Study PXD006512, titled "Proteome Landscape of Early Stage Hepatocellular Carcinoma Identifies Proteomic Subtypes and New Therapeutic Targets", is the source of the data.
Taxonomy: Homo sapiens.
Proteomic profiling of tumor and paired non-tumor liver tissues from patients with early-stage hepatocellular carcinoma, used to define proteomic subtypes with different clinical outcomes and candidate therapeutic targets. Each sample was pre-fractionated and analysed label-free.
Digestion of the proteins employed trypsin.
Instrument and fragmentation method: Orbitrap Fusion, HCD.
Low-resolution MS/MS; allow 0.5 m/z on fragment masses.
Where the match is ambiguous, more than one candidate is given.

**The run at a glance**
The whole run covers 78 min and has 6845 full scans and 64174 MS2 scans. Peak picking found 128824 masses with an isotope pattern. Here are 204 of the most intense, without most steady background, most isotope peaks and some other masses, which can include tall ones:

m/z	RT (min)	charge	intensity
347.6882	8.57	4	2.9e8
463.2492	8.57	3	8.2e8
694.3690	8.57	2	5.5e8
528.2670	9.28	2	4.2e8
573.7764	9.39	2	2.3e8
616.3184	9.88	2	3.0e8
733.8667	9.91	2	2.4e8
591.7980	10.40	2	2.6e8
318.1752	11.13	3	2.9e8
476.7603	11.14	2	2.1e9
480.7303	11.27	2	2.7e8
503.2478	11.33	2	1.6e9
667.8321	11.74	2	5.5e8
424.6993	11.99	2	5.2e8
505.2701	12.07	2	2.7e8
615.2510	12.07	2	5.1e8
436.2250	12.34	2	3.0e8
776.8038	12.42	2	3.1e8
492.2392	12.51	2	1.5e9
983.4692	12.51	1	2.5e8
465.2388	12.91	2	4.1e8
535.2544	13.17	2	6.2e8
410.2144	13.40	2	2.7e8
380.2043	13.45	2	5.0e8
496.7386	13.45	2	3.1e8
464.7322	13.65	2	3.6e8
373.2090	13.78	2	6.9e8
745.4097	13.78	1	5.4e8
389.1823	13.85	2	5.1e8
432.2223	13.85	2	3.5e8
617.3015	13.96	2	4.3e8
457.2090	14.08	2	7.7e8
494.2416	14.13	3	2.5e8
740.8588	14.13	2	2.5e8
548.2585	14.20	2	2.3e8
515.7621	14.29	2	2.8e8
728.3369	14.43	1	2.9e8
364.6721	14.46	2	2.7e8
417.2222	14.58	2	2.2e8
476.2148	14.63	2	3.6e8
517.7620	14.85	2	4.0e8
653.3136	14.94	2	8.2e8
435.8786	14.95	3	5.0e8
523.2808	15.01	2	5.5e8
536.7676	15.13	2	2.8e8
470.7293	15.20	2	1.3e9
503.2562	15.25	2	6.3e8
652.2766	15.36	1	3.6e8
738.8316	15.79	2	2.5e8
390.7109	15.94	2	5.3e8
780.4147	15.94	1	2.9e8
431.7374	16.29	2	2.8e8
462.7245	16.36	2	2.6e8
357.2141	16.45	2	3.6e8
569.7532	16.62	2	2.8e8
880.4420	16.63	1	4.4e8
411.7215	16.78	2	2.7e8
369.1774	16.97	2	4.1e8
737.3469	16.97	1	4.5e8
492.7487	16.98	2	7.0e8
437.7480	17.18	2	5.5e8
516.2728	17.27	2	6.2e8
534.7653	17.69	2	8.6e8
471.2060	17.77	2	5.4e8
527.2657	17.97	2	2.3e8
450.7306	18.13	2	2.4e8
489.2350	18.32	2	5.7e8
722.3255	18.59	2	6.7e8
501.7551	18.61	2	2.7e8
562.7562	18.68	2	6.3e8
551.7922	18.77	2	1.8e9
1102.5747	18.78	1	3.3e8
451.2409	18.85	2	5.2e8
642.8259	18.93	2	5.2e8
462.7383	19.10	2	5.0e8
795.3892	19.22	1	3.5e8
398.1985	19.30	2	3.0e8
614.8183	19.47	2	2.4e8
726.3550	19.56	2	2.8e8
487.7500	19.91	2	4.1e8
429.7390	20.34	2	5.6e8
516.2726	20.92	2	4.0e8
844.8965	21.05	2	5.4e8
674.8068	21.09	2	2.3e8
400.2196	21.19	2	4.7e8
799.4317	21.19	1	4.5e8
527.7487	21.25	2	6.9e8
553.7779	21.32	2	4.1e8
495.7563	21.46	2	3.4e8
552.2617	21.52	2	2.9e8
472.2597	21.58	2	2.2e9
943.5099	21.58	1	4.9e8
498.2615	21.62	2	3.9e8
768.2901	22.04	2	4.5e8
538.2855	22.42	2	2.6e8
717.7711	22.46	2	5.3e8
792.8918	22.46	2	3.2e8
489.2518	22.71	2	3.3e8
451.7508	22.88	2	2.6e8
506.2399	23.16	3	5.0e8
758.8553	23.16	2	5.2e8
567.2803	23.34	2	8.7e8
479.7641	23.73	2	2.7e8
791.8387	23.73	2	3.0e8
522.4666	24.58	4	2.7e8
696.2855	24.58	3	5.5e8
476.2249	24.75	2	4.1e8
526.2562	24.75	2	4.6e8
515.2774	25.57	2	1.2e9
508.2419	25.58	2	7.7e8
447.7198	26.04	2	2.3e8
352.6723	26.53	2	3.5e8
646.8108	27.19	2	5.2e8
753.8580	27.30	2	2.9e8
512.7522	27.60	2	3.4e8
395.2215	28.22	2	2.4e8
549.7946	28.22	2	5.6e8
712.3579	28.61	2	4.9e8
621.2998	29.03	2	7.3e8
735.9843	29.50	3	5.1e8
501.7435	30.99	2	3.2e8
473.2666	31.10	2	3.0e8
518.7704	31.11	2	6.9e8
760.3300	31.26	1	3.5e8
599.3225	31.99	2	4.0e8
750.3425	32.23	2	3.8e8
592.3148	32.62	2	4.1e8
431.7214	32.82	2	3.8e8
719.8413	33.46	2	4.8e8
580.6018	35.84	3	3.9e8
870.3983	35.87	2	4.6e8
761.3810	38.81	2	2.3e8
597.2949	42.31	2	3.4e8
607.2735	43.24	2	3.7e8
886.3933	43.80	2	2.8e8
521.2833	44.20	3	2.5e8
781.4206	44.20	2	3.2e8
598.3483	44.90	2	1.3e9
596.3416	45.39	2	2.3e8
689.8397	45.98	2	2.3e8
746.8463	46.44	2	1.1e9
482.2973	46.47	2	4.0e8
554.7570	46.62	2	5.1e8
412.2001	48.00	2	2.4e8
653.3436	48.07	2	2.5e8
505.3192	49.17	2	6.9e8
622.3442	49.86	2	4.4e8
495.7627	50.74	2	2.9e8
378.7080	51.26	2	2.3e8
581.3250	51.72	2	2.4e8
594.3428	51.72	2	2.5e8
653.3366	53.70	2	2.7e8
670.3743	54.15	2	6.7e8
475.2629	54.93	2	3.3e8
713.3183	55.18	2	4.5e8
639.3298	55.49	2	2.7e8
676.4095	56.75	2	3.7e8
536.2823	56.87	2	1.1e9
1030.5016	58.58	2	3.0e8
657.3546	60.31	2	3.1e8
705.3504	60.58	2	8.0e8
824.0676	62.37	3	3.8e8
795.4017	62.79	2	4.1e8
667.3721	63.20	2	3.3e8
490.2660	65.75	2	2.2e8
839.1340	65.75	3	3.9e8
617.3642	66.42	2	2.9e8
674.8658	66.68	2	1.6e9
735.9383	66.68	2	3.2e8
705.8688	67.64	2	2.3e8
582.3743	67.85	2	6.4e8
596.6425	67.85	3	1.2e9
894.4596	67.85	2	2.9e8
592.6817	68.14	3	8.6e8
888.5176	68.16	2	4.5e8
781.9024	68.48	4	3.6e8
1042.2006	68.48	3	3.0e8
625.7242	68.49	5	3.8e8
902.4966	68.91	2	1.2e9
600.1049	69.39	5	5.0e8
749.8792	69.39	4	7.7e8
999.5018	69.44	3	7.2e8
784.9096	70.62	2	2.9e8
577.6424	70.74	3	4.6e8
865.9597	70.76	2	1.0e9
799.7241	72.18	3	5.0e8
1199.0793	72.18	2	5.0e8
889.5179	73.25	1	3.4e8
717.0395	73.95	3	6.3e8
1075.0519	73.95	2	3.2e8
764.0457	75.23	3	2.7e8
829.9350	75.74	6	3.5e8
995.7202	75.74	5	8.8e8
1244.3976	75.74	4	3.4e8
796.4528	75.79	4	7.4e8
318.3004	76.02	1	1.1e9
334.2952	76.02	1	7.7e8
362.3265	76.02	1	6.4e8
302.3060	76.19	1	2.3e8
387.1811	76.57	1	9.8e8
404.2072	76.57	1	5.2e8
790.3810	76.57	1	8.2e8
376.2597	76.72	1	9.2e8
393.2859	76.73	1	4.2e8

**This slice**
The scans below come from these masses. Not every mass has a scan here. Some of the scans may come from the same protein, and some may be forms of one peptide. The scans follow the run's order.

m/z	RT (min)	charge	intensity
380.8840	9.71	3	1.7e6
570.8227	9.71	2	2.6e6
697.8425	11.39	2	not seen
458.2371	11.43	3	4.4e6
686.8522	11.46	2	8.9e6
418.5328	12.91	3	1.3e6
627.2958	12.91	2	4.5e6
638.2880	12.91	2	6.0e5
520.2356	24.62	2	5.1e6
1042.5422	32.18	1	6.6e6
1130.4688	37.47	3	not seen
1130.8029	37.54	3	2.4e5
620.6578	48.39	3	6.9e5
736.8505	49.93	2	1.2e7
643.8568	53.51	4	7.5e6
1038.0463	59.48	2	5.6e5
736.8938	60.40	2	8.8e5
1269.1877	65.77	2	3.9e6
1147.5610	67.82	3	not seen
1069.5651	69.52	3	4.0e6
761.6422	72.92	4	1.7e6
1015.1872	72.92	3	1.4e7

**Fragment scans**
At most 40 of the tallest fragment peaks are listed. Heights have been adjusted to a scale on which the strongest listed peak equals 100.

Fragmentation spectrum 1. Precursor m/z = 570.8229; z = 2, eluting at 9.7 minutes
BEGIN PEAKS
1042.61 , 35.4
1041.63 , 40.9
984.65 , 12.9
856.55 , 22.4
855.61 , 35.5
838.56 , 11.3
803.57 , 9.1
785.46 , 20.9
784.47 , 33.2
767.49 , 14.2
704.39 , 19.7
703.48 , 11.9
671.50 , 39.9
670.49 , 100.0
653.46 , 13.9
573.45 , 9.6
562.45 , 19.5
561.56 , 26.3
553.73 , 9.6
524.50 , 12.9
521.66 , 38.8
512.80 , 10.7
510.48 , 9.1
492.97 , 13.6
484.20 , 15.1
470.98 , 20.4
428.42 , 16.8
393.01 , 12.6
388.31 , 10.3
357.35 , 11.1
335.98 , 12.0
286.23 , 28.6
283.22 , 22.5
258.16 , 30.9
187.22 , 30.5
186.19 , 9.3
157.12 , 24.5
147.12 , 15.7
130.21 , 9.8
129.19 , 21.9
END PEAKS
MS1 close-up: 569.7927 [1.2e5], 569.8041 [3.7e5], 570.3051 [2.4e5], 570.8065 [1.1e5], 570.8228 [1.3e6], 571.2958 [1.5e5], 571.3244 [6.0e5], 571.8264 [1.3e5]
Sequence: VGEANPK(+57.02)LQK
ID confidence: fairly confident
From: Carbonic anhydrase 1 (CA1, P00915)
Assignments:
mz,ion
129.19,a2 or y1-H2O
147.12,y1
157.12,b2
258.16,a3
286.23,b3
335.98,y5++
357.35,b4
388.31,y3
393.01,y6++
428.42,y7++
492.97,y8++
521.66,y9++
573.45,y4
653.46,y5-NH3
670.49,y5
671.50,y5 13C
767.49,y6-NH3
784.47,y6
785.46,y6 13C
838.56,y7-NH3 or a8
855.61,y7
856.55,y7 13C
984.65,y8
1041.63,y9

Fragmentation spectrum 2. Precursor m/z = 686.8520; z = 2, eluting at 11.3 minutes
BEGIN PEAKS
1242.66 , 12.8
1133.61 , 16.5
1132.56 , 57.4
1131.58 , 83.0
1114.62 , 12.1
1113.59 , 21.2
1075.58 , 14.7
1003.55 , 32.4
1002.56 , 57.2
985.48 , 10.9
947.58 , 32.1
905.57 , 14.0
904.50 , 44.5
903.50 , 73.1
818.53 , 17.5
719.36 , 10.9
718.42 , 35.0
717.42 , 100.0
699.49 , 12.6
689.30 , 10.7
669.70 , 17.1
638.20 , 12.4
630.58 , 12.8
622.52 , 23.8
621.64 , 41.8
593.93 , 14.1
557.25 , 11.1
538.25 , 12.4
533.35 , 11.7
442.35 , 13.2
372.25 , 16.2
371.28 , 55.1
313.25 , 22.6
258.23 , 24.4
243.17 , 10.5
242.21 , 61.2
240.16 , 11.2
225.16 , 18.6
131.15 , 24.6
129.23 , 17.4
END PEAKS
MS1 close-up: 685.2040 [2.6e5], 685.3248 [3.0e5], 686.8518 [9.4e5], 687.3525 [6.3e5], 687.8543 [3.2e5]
Sequence: IQEVGEPSKEEK
ID confidence: confident
From: Translocation protein SEC62 (SEC62, Q99442)
Assignments:
mz,ion
129.23,y1-H2O
225.16,b2-NH3
242.21,b2
258.23,y2-H2O
371.28,b3
372.25,b3 13C
442.35,a4
533.35,y4
630.58,y11++
699.49,y6-H2O
717.42,y6
718.42,y6 13C
903.50,y8
904.50,y8 13C
985.48,y9-NH3
1002.56,y9
1003.55,y9 13C
1113.59,y10-H2O
1131.58,y10
1132.56,y10 13C
1242.66,y11-NH3

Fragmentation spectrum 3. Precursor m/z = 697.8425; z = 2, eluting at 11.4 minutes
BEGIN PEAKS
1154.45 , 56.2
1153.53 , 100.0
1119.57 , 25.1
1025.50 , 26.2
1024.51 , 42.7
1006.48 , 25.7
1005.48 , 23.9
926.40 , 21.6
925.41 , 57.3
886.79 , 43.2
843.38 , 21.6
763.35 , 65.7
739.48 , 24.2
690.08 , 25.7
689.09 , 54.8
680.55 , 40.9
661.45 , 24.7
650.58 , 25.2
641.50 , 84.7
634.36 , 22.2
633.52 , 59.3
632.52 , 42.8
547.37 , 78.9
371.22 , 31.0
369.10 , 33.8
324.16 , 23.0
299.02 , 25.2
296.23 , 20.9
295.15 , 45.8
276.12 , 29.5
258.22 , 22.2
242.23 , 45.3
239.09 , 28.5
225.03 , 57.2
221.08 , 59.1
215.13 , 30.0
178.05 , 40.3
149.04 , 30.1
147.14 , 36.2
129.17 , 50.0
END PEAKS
Relative to scan 2, this peptide measures about 21.98 Da heavier. The peaks in common include that scan's b2 and b3. Moved by the same mass, divided by the ion's charge: that scan's y6 to 739.48, y8 to 925.41, y9 to 1024.51, y10 to 1153.53, y11++ to 641.50.
Sequence: IQEVGEPSKEEK plus a sodium ion in place of a proton (+21.982 Da), site not determined
ID confidence: fairly confident
From: Translocation protein SEC62 (SEC62, Q99442)
Assignments:
mz,ion
129.17,y1-H2O
147.14,y1
242.23,b2
258.22,y2-H2O
276.12,y2
371.22,b3
641.50,y11++
689.09,precursor-H2O++
739.48,y6
925.41,y8
926.40,y8 13C
1006.48,y9-H2O
1024.51,y9
1025.50,y9 13C
1119.57,b10
1153.53,y10
1154.45,y10 13C

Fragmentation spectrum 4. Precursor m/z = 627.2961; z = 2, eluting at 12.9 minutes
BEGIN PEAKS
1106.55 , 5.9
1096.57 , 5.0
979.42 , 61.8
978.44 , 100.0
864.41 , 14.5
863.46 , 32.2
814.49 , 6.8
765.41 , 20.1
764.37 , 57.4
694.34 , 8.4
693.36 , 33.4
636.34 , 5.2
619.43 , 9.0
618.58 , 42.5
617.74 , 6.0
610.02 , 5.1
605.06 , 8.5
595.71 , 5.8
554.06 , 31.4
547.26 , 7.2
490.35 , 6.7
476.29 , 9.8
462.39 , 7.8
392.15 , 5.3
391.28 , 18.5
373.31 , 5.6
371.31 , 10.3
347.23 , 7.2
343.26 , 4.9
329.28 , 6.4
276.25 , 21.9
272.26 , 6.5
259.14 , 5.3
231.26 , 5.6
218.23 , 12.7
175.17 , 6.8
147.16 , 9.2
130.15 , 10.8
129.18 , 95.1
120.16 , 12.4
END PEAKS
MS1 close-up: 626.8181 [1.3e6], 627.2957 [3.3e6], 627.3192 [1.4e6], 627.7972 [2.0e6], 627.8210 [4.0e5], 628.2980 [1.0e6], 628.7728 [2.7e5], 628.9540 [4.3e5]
Sequence: FKDVAGC(+57.02)EEAK
ID confidence: confident
From: Mitochondrial inner membrane m-AAA protease component AFG3L2 (AFG3L2, Q9Y4W6)
Assignments:
mz,ion
129.18,y1-H2O
147.16,y1
218.23,y2
259.14,b2-NH3
276.25,b2
329.28,y3-H2O
347.23,y3
373.31,b3-H2O
391.28,b3
392.15,b3 13C
462.39,a4
476.29,y4
490.35,b4
554.06,y10++
618.58,precursor-H2O++
636.34,y5
693.36,y6
694.34,y6 13C
764.37,y7
765.41,y7 13C
863.46,y8
864.41,y8 13C
978.44,y9
979.42,y9 13C
1106.55,y10

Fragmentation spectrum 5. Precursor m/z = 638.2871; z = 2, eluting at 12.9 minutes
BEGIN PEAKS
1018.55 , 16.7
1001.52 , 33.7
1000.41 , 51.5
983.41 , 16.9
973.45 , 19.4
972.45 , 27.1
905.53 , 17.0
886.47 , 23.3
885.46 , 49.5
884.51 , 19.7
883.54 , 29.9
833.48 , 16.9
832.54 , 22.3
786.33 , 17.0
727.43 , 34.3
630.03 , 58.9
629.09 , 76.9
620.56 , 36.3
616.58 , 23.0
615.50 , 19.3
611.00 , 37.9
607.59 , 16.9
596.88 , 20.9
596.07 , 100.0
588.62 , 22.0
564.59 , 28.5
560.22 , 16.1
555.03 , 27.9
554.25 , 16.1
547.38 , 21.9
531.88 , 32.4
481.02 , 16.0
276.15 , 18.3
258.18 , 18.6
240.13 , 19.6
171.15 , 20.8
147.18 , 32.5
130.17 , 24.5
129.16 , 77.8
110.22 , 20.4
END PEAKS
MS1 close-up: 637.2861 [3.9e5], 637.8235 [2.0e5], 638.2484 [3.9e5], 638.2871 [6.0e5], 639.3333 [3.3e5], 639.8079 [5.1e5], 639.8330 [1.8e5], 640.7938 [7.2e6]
Against scan 4, the neutral mass is about 21.98 Da heavier. The peaks in common include that scan's b2 and y1. Shifted by that mass: scan 4's y7 to 786.33, y8 to 885.46, y9 to 1000.41.
Sequence: FKDVAGC(+57.02)EEAK and a sodium ion in place of a proton (+21.982 Da), position not fixed by the fragments
ID confidence: fairly confident
From: Mitochondrial inner membrane m-AAA protease component AFG3L2 (AFG3L2, Q9Y4W6)
Assignments:
mz,ion
129.16,y1-H2O
147.18,y1
258.18,b2-H2O
276.15,b2
629.09,precursor-H2O++
786.33,y7
885.46,y8
886.47,y8 13C
983.41,y9-NH3
1000.41,y9
1001.52,y9 13C

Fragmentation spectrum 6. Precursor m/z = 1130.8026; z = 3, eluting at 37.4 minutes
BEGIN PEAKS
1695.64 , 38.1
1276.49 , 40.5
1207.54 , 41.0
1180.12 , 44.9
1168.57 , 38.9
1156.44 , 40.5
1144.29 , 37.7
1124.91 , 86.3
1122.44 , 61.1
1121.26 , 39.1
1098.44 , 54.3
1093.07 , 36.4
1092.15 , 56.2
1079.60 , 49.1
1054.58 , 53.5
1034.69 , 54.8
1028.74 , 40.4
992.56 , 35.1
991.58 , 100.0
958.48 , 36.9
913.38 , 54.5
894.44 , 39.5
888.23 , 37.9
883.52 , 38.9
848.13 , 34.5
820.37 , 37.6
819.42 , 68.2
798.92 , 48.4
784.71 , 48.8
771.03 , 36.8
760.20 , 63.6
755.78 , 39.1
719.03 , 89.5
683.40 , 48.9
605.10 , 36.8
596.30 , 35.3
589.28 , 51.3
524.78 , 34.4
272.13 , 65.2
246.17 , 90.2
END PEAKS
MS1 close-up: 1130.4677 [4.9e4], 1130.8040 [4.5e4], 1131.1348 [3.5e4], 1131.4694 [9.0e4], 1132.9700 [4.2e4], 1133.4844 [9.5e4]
Sequence: RDPQVSPMHC(+57.02)LDEEGDDSDGASGDSGSGLGDAR isolated at M+1
ID confidence: fairly confident
From: Collagen alpha-1(XVIII) chain (COL18A1, P39060)
Assignments:
mz,ion
246.17,y2
272.13,b2
524.78,b9++
596.30,b5
683.40,b6
719.03,b12++
819.42,y9
820.37,y9 13C
848.13,b14++ or y19++
894.44,b8-NH3
991.58,b17++ or y11
1034.69,y22++ or b18++
1121.26,b20++
1156.44,b21++
1695.64,y19

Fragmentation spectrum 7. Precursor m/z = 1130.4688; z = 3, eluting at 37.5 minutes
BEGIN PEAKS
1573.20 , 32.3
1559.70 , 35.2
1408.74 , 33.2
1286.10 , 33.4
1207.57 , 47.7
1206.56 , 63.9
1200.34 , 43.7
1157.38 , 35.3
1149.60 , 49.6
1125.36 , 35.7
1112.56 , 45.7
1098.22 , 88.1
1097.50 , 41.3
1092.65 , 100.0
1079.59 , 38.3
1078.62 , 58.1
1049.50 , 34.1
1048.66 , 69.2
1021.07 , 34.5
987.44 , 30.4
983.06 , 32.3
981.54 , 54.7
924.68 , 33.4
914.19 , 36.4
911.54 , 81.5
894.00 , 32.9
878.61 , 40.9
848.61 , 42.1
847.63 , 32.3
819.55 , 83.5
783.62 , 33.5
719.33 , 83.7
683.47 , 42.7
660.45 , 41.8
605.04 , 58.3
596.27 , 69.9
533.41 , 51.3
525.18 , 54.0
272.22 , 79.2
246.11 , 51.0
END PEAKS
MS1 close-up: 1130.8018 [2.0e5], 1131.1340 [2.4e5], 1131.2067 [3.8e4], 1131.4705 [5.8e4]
Sequence: RDPQVSPMHC(+57.02)LDEEGDDSDGASGDSGSGLGDAR
ID confidence: fairly confident
From: Collagen alpha-1(XVIII) chain (COL18A1, P39060)
Assignments:
mz,ion
246.11,y2
272.22,b2
525.18,b9++
596.27,b5
605.04,b10++
683.47,b6
783.62,b13++
819.55,y9
848.61,y19++
911.54,b8
1048.66,b9
1049.50,b9 13C
1078.62,y12
1079.59,y12 13C
1092.65,b19++
1149.60,y13
1200.34,b22++
1206.56,y14
1207.57,y14 13C
1286.10,b24++
1408.74,y16
1559.70,y31++

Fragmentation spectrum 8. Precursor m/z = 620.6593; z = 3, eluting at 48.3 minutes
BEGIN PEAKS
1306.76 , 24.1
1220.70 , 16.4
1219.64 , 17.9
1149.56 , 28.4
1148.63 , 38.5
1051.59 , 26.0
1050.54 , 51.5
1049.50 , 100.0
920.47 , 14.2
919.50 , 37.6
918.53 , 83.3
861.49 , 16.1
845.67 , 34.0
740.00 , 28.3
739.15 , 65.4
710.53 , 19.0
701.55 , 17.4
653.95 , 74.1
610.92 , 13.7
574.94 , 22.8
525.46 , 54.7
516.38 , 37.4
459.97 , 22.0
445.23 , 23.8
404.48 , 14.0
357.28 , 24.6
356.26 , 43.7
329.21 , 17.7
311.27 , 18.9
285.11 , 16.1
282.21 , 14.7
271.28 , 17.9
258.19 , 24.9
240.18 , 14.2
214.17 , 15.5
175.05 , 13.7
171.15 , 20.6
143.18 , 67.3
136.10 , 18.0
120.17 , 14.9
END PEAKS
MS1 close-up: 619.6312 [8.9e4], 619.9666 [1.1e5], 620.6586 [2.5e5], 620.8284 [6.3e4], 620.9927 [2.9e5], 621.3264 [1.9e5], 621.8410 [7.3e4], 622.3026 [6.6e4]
Sequence: HFKIDASGDIVELYPR
ID confidence: fairly confident
From: Transmembrane channel-like protein 3 (TMC3, Q7Z5M5)
Assignments:
mz,ion
120.17,imm F
136.10,imm Y
143.18,b2++
175.05,y1
285.11,b2
445.23,y7++
574.94,y10++
1148.63,y10
1149.56,y10 13C
1219.64,y11
1220.70,y11 13C

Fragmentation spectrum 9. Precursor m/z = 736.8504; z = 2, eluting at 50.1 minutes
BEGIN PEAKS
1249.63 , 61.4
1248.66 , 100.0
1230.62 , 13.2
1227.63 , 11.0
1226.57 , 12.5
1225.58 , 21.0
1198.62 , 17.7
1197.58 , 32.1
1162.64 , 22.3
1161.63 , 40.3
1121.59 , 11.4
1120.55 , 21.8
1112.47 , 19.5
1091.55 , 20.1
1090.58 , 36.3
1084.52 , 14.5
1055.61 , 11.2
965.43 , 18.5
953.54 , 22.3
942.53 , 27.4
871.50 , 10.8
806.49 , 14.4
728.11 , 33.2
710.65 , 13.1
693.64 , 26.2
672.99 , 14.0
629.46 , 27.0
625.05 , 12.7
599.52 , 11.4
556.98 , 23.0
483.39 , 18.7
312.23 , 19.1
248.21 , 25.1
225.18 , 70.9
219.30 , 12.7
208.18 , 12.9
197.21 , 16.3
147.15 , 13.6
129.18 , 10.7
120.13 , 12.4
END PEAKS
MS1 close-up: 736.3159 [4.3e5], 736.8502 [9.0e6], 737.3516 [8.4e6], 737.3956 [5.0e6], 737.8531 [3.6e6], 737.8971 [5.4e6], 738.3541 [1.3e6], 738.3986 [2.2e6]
Sequence: SHSAHFFEFLTK plus a sodium ion in place of a proton (+21.982 Da), site not determined
ID confidence: fairly confident
From: D-dopachrome decarboxylase (DDT, P30046) (or a close relative)
Assignments:
mz,ion
120.13,imm F
129.18,y1-H2O
147.15,y1
197.21,a2
225.18,b2
248.21,y2
312.23,b3
483.39,b8++
556.98,b9++
625.05,y10++
693.64,y11++
728.11,precursor-H2O++
806.49,y6
953.54,y7
965.43,b8
1084.52,a9
1090.58,y8
1091.55,y8 13C
1112.47,b9
1161.63,y9
1162.64,y9 13C
1197.58,a10
1225.58,b10
1226.57,b10 13C
1230.62,y10-H2O
1248.66,y10
1249.63,y10 13C

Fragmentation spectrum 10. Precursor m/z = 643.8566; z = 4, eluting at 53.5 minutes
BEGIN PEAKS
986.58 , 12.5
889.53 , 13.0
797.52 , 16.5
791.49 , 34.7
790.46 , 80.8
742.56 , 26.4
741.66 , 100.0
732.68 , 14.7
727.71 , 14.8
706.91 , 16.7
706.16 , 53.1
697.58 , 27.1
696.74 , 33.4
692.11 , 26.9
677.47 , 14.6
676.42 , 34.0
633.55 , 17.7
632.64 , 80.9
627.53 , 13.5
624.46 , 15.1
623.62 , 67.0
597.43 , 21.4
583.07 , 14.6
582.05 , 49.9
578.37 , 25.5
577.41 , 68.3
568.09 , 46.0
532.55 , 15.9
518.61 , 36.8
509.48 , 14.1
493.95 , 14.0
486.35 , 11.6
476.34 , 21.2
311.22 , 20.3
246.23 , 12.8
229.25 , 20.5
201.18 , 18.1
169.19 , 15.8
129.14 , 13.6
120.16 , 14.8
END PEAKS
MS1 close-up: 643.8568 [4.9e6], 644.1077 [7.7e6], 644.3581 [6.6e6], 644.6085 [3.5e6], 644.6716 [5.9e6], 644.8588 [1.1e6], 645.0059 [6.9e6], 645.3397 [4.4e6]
Sequence: VETGVLK(+57.02)PGMVVTFAPVNVTTEVK
ID confidence: doubtful
Alternatives: VETGVLKPGM(+57.02)VVTFAPVNVTTEVK [doubtful]
The fragments leave the site open.
From: Elongation factor 1-alpha 1 (EEF1A1, P68104) (or a close relative), if the peptide is right
Assignments for the leading candidate:
mz,ion
120.16,imm F
129.14,y1-H2O
201.18,a2
229.25,b2 or y2-NH3
246.23,y2
476.34,y4
486.35,b5
493.95,y9++
577.41,y5
578.37,y5 13C
676.42,y6
677.47,y6 13C
696.74,y19+++
790.46,y7
791.49,y7 13C
889.53,y8
986.58,y9

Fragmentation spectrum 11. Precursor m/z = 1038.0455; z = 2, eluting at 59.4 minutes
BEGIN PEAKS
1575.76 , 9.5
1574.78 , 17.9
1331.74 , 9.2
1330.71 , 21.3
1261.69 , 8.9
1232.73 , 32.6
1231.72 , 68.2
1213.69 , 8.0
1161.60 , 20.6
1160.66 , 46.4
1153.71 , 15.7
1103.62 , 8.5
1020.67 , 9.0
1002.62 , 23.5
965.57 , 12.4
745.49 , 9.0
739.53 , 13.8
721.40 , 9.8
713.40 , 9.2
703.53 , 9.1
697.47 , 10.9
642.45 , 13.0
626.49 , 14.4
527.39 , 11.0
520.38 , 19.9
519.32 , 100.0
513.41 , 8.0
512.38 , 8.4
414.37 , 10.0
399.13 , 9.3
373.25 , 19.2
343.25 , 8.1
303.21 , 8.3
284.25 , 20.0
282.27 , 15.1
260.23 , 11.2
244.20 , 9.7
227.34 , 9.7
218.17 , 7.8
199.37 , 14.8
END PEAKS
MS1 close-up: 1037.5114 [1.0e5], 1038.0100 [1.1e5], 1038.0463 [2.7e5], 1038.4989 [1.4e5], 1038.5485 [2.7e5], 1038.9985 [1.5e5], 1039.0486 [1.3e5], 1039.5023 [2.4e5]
Sequence: no peptide assigned

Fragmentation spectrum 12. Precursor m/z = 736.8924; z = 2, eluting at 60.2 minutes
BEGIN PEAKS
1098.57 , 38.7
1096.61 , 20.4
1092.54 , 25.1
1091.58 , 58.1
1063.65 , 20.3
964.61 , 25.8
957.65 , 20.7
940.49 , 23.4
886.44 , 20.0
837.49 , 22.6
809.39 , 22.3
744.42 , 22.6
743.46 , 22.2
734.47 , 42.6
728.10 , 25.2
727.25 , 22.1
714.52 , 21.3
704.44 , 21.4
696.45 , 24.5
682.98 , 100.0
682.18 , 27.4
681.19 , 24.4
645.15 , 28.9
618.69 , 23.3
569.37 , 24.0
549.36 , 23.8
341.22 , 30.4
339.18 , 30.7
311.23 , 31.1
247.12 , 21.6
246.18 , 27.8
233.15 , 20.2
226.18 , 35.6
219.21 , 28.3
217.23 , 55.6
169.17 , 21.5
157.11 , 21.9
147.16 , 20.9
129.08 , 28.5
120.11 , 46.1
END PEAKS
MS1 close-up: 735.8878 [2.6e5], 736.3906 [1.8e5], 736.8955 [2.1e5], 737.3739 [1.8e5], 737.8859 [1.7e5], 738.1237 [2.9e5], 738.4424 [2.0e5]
Sequence: (+42.01)-AAPGALLVM(+15.99)GVSGSGK
ID confidence: fairly confident
From: Probable gluconokinase (IDNK, Q5T6J7)
Assignments:
mz,ion
129.08,y1-H2O
147.16,y1
157.11,a2
311.23,a4
339.18,b4
645.15,y14++
728.10,precursor-H2O++
837.49,y9
1063.65,y11

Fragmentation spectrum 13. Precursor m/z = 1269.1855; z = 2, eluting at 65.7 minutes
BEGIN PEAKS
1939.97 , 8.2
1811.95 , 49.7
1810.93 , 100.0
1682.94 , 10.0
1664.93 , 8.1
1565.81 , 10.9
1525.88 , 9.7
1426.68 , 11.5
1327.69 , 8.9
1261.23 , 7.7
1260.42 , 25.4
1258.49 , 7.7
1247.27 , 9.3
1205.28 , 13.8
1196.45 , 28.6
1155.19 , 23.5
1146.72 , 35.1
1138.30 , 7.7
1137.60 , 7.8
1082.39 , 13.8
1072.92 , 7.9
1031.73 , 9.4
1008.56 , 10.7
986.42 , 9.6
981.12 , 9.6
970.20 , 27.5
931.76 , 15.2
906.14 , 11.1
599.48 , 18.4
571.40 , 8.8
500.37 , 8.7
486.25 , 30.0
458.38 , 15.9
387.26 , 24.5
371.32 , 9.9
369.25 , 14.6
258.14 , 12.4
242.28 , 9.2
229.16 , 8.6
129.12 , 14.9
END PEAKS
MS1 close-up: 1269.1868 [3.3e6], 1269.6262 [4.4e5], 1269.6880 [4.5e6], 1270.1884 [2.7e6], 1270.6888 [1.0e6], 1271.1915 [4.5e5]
Sequence: unknown

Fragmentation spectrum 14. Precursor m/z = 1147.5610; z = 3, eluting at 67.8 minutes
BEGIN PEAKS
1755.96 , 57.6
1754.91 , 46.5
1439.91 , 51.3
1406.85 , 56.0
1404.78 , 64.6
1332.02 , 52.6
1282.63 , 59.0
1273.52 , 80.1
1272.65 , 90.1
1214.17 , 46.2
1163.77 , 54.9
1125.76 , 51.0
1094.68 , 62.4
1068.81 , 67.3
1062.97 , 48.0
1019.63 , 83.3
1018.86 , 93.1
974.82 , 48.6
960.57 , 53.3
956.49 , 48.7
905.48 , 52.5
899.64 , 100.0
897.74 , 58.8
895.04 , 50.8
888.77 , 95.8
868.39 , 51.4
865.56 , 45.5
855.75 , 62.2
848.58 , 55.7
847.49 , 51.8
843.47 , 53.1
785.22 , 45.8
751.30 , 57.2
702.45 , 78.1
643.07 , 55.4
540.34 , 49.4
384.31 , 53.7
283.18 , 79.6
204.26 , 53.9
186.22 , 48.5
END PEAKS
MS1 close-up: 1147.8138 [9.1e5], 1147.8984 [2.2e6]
Sequence: FLK(+57.02)SGDAAIVDMVPGKPMC(+57.02)VESFSDYPPLGR
ID confidence: doubtful
From: Elongation factor 1-alpha 1 (EEF1A1, P68104) (or a close relative), if the peptide is right
Assignments:
mz,ion
702.45,y6
847.49,b8
865.56,y23+++
960.57,b9
1018.86,y18++
1068.81,y19++
1404.78,b13
1754.91,y15
1755.96,y15 13C

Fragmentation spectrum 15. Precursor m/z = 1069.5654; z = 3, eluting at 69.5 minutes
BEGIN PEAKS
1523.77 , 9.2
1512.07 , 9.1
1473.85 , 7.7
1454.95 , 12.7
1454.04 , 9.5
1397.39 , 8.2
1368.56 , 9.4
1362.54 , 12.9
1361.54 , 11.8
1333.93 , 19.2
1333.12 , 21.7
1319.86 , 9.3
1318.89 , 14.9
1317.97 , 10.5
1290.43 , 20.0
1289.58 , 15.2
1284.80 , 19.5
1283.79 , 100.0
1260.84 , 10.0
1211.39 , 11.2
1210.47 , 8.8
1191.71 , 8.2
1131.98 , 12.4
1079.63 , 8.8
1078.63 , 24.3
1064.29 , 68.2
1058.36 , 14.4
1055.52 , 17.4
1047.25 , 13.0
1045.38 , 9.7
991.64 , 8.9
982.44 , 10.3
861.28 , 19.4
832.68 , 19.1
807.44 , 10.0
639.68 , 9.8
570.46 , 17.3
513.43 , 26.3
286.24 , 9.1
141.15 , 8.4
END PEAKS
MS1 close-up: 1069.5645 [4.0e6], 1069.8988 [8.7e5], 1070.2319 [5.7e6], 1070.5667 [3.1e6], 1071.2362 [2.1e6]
Sequence: K(+57.02)DGNASGTTLLEALDC(+57.02)ILPPTRPTDKPLR
ID confidence: doubtful
Alternatives: KDGNASGTTLLEALDC(+57.02)ILPPTRPTDK(+57.02)PLR [doubtful]
The fragments leave the site open.
From: Elongation factor 1-alpha 1 (EEF1A1, P68104) (or a close relative), if the peptide is right
Assignments for the leading candidate:
mz,ion
513.43,y4
639.68,y11++
807.44,y21+++
832.68,y14++
982.44,y8 or y17++
1210.47,y21++
1260.84,y22++
1289.58,y23++
1290.43,b24++
1333.12,y24++
1368.56,y25++
1454.04,y27++

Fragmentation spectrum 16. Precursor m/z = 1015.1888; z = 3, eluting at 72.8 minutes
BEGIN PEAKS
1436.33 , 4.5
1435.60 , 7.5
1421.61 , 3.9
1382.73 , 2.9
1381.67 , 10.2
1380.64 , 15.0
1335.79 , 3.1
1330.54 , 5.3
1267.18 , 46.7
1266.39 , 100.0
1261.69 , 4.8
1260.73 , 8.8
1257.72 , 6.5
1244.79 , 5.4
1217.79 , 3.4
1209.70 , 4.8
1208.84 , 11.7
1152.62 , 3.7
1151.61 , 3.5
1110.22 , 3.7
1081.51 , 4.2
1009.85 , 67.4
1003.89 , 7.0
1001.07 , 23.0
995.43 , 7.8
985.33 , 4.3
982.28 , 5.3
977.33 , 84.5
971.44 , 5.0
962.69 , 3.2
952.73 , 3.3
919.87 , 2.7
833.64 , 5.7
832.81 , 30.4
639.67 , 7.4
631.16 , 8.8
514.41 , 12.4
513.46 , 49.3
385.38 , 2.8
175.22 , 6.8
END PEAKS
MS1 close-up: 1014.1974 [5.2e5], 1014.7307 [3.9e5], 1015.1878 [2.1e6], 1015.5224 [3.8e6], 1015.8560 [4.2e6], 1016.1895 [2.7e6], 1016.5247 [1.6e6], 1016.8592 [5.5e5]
Sequence: none found

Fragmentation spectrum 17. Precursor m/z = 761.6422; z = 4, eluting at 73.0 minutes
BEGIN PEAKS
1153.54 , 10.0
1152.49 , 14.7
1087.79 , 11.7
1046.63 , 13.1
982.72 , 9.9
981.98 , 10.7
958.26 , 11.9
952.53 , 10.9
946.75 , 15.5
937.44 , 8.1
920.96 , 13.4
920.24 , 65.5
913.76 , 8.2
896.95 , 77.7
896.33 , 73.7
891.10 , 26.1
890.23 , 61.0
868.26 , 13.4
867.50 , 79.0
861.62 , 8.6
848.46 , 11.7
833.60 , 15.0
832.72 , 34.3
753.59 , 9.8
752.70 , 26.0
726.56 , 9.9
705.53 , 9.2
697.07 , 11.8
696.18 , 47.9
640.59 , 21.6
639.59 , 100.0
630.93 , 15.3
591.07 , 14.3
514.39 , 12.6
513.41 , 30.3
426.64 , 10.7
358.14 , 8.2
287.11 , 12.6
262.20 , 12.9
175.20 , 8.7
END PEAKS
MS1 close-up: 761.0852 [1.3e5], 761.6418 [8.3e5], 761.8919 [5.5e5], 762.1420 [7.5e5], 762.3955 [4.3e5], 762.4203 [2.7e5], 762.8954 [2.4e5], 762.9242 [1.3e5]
Sequence: unknown

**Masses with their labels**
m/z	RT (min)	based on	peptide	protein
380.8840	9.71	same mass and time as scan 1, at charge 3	VGEANPK(+57.02)LQK	CA1
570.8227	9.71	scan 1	VGEANPK(+57.02)LQK	CA1
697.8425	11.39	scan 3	IQEVGEPSKEEK with a sodium ion in place of a proton (+21.982 Da) (unlocalised)	SEC62
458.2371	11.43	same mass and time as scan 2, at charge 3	IQEVGEPSKEEK	SEC62
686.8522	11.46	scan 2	IQEVGEPSKEEK	SEC62
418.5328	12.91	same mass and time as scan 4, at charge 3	FKDVAGC(+57.02)EEAK	AFG3L2
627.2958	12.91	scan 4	FKDVAGC(+57.02)EEAK	AFG3L2
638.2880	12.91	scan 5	FKDVAGC(+57.02)EEAK, carrying a sodium ion in place of a proton (+21.982 Da) at an undetermined site	AFG3L2
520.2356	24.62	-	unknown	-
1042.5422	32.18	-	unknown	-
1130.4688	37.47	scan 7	RDPQVSPMHC(+57.02)LDEEGDDSDGASGDSGSGLGDAR	COL18A1
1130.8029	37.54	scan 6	RDPQVSPMHC(+57.02)LDEEGDDSDGASGDSGSGLGDAR isolated at M+1	COL18A1
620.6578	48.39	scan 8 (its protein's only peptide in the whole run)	HFKIDASGDIVELYPR	TMC3 (rests on one peptide)
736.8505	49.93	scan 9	SHSAHFFEFLTK, carrying a sodium ion in place of a proton (+21.982 Da) at an undetermined site	DDT (or a close relative)
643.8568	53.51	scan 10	VETGVLK(+57.02)PGMVVTFAPVNVTTEVK (only a guess)	EEF1A1 (or a close relative), if the peptide is right
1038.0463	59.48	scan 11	unknown	-
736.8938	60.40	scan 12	(+42.01)-AAPGALLVM(+15.99)GVSGSGK	IDNK
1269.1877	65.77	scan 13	unknown	-
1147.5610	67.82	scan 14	FLK(+57.02)SGDAAIVDMVPGKPMC(+57.02)VESFSDYPPLGR (only a guess)	EEF1A1 (or a close relative), if the peptide is right
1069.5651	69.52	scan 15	K(+57.02)DGNASGTTLLEALDC(+57.02)ILPPTRPTDKPLR (only a guess)	EEF1A1 (or a close relative), if the peptide is right
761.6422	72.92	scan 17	unknown	-
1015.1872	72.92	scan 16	unknown	-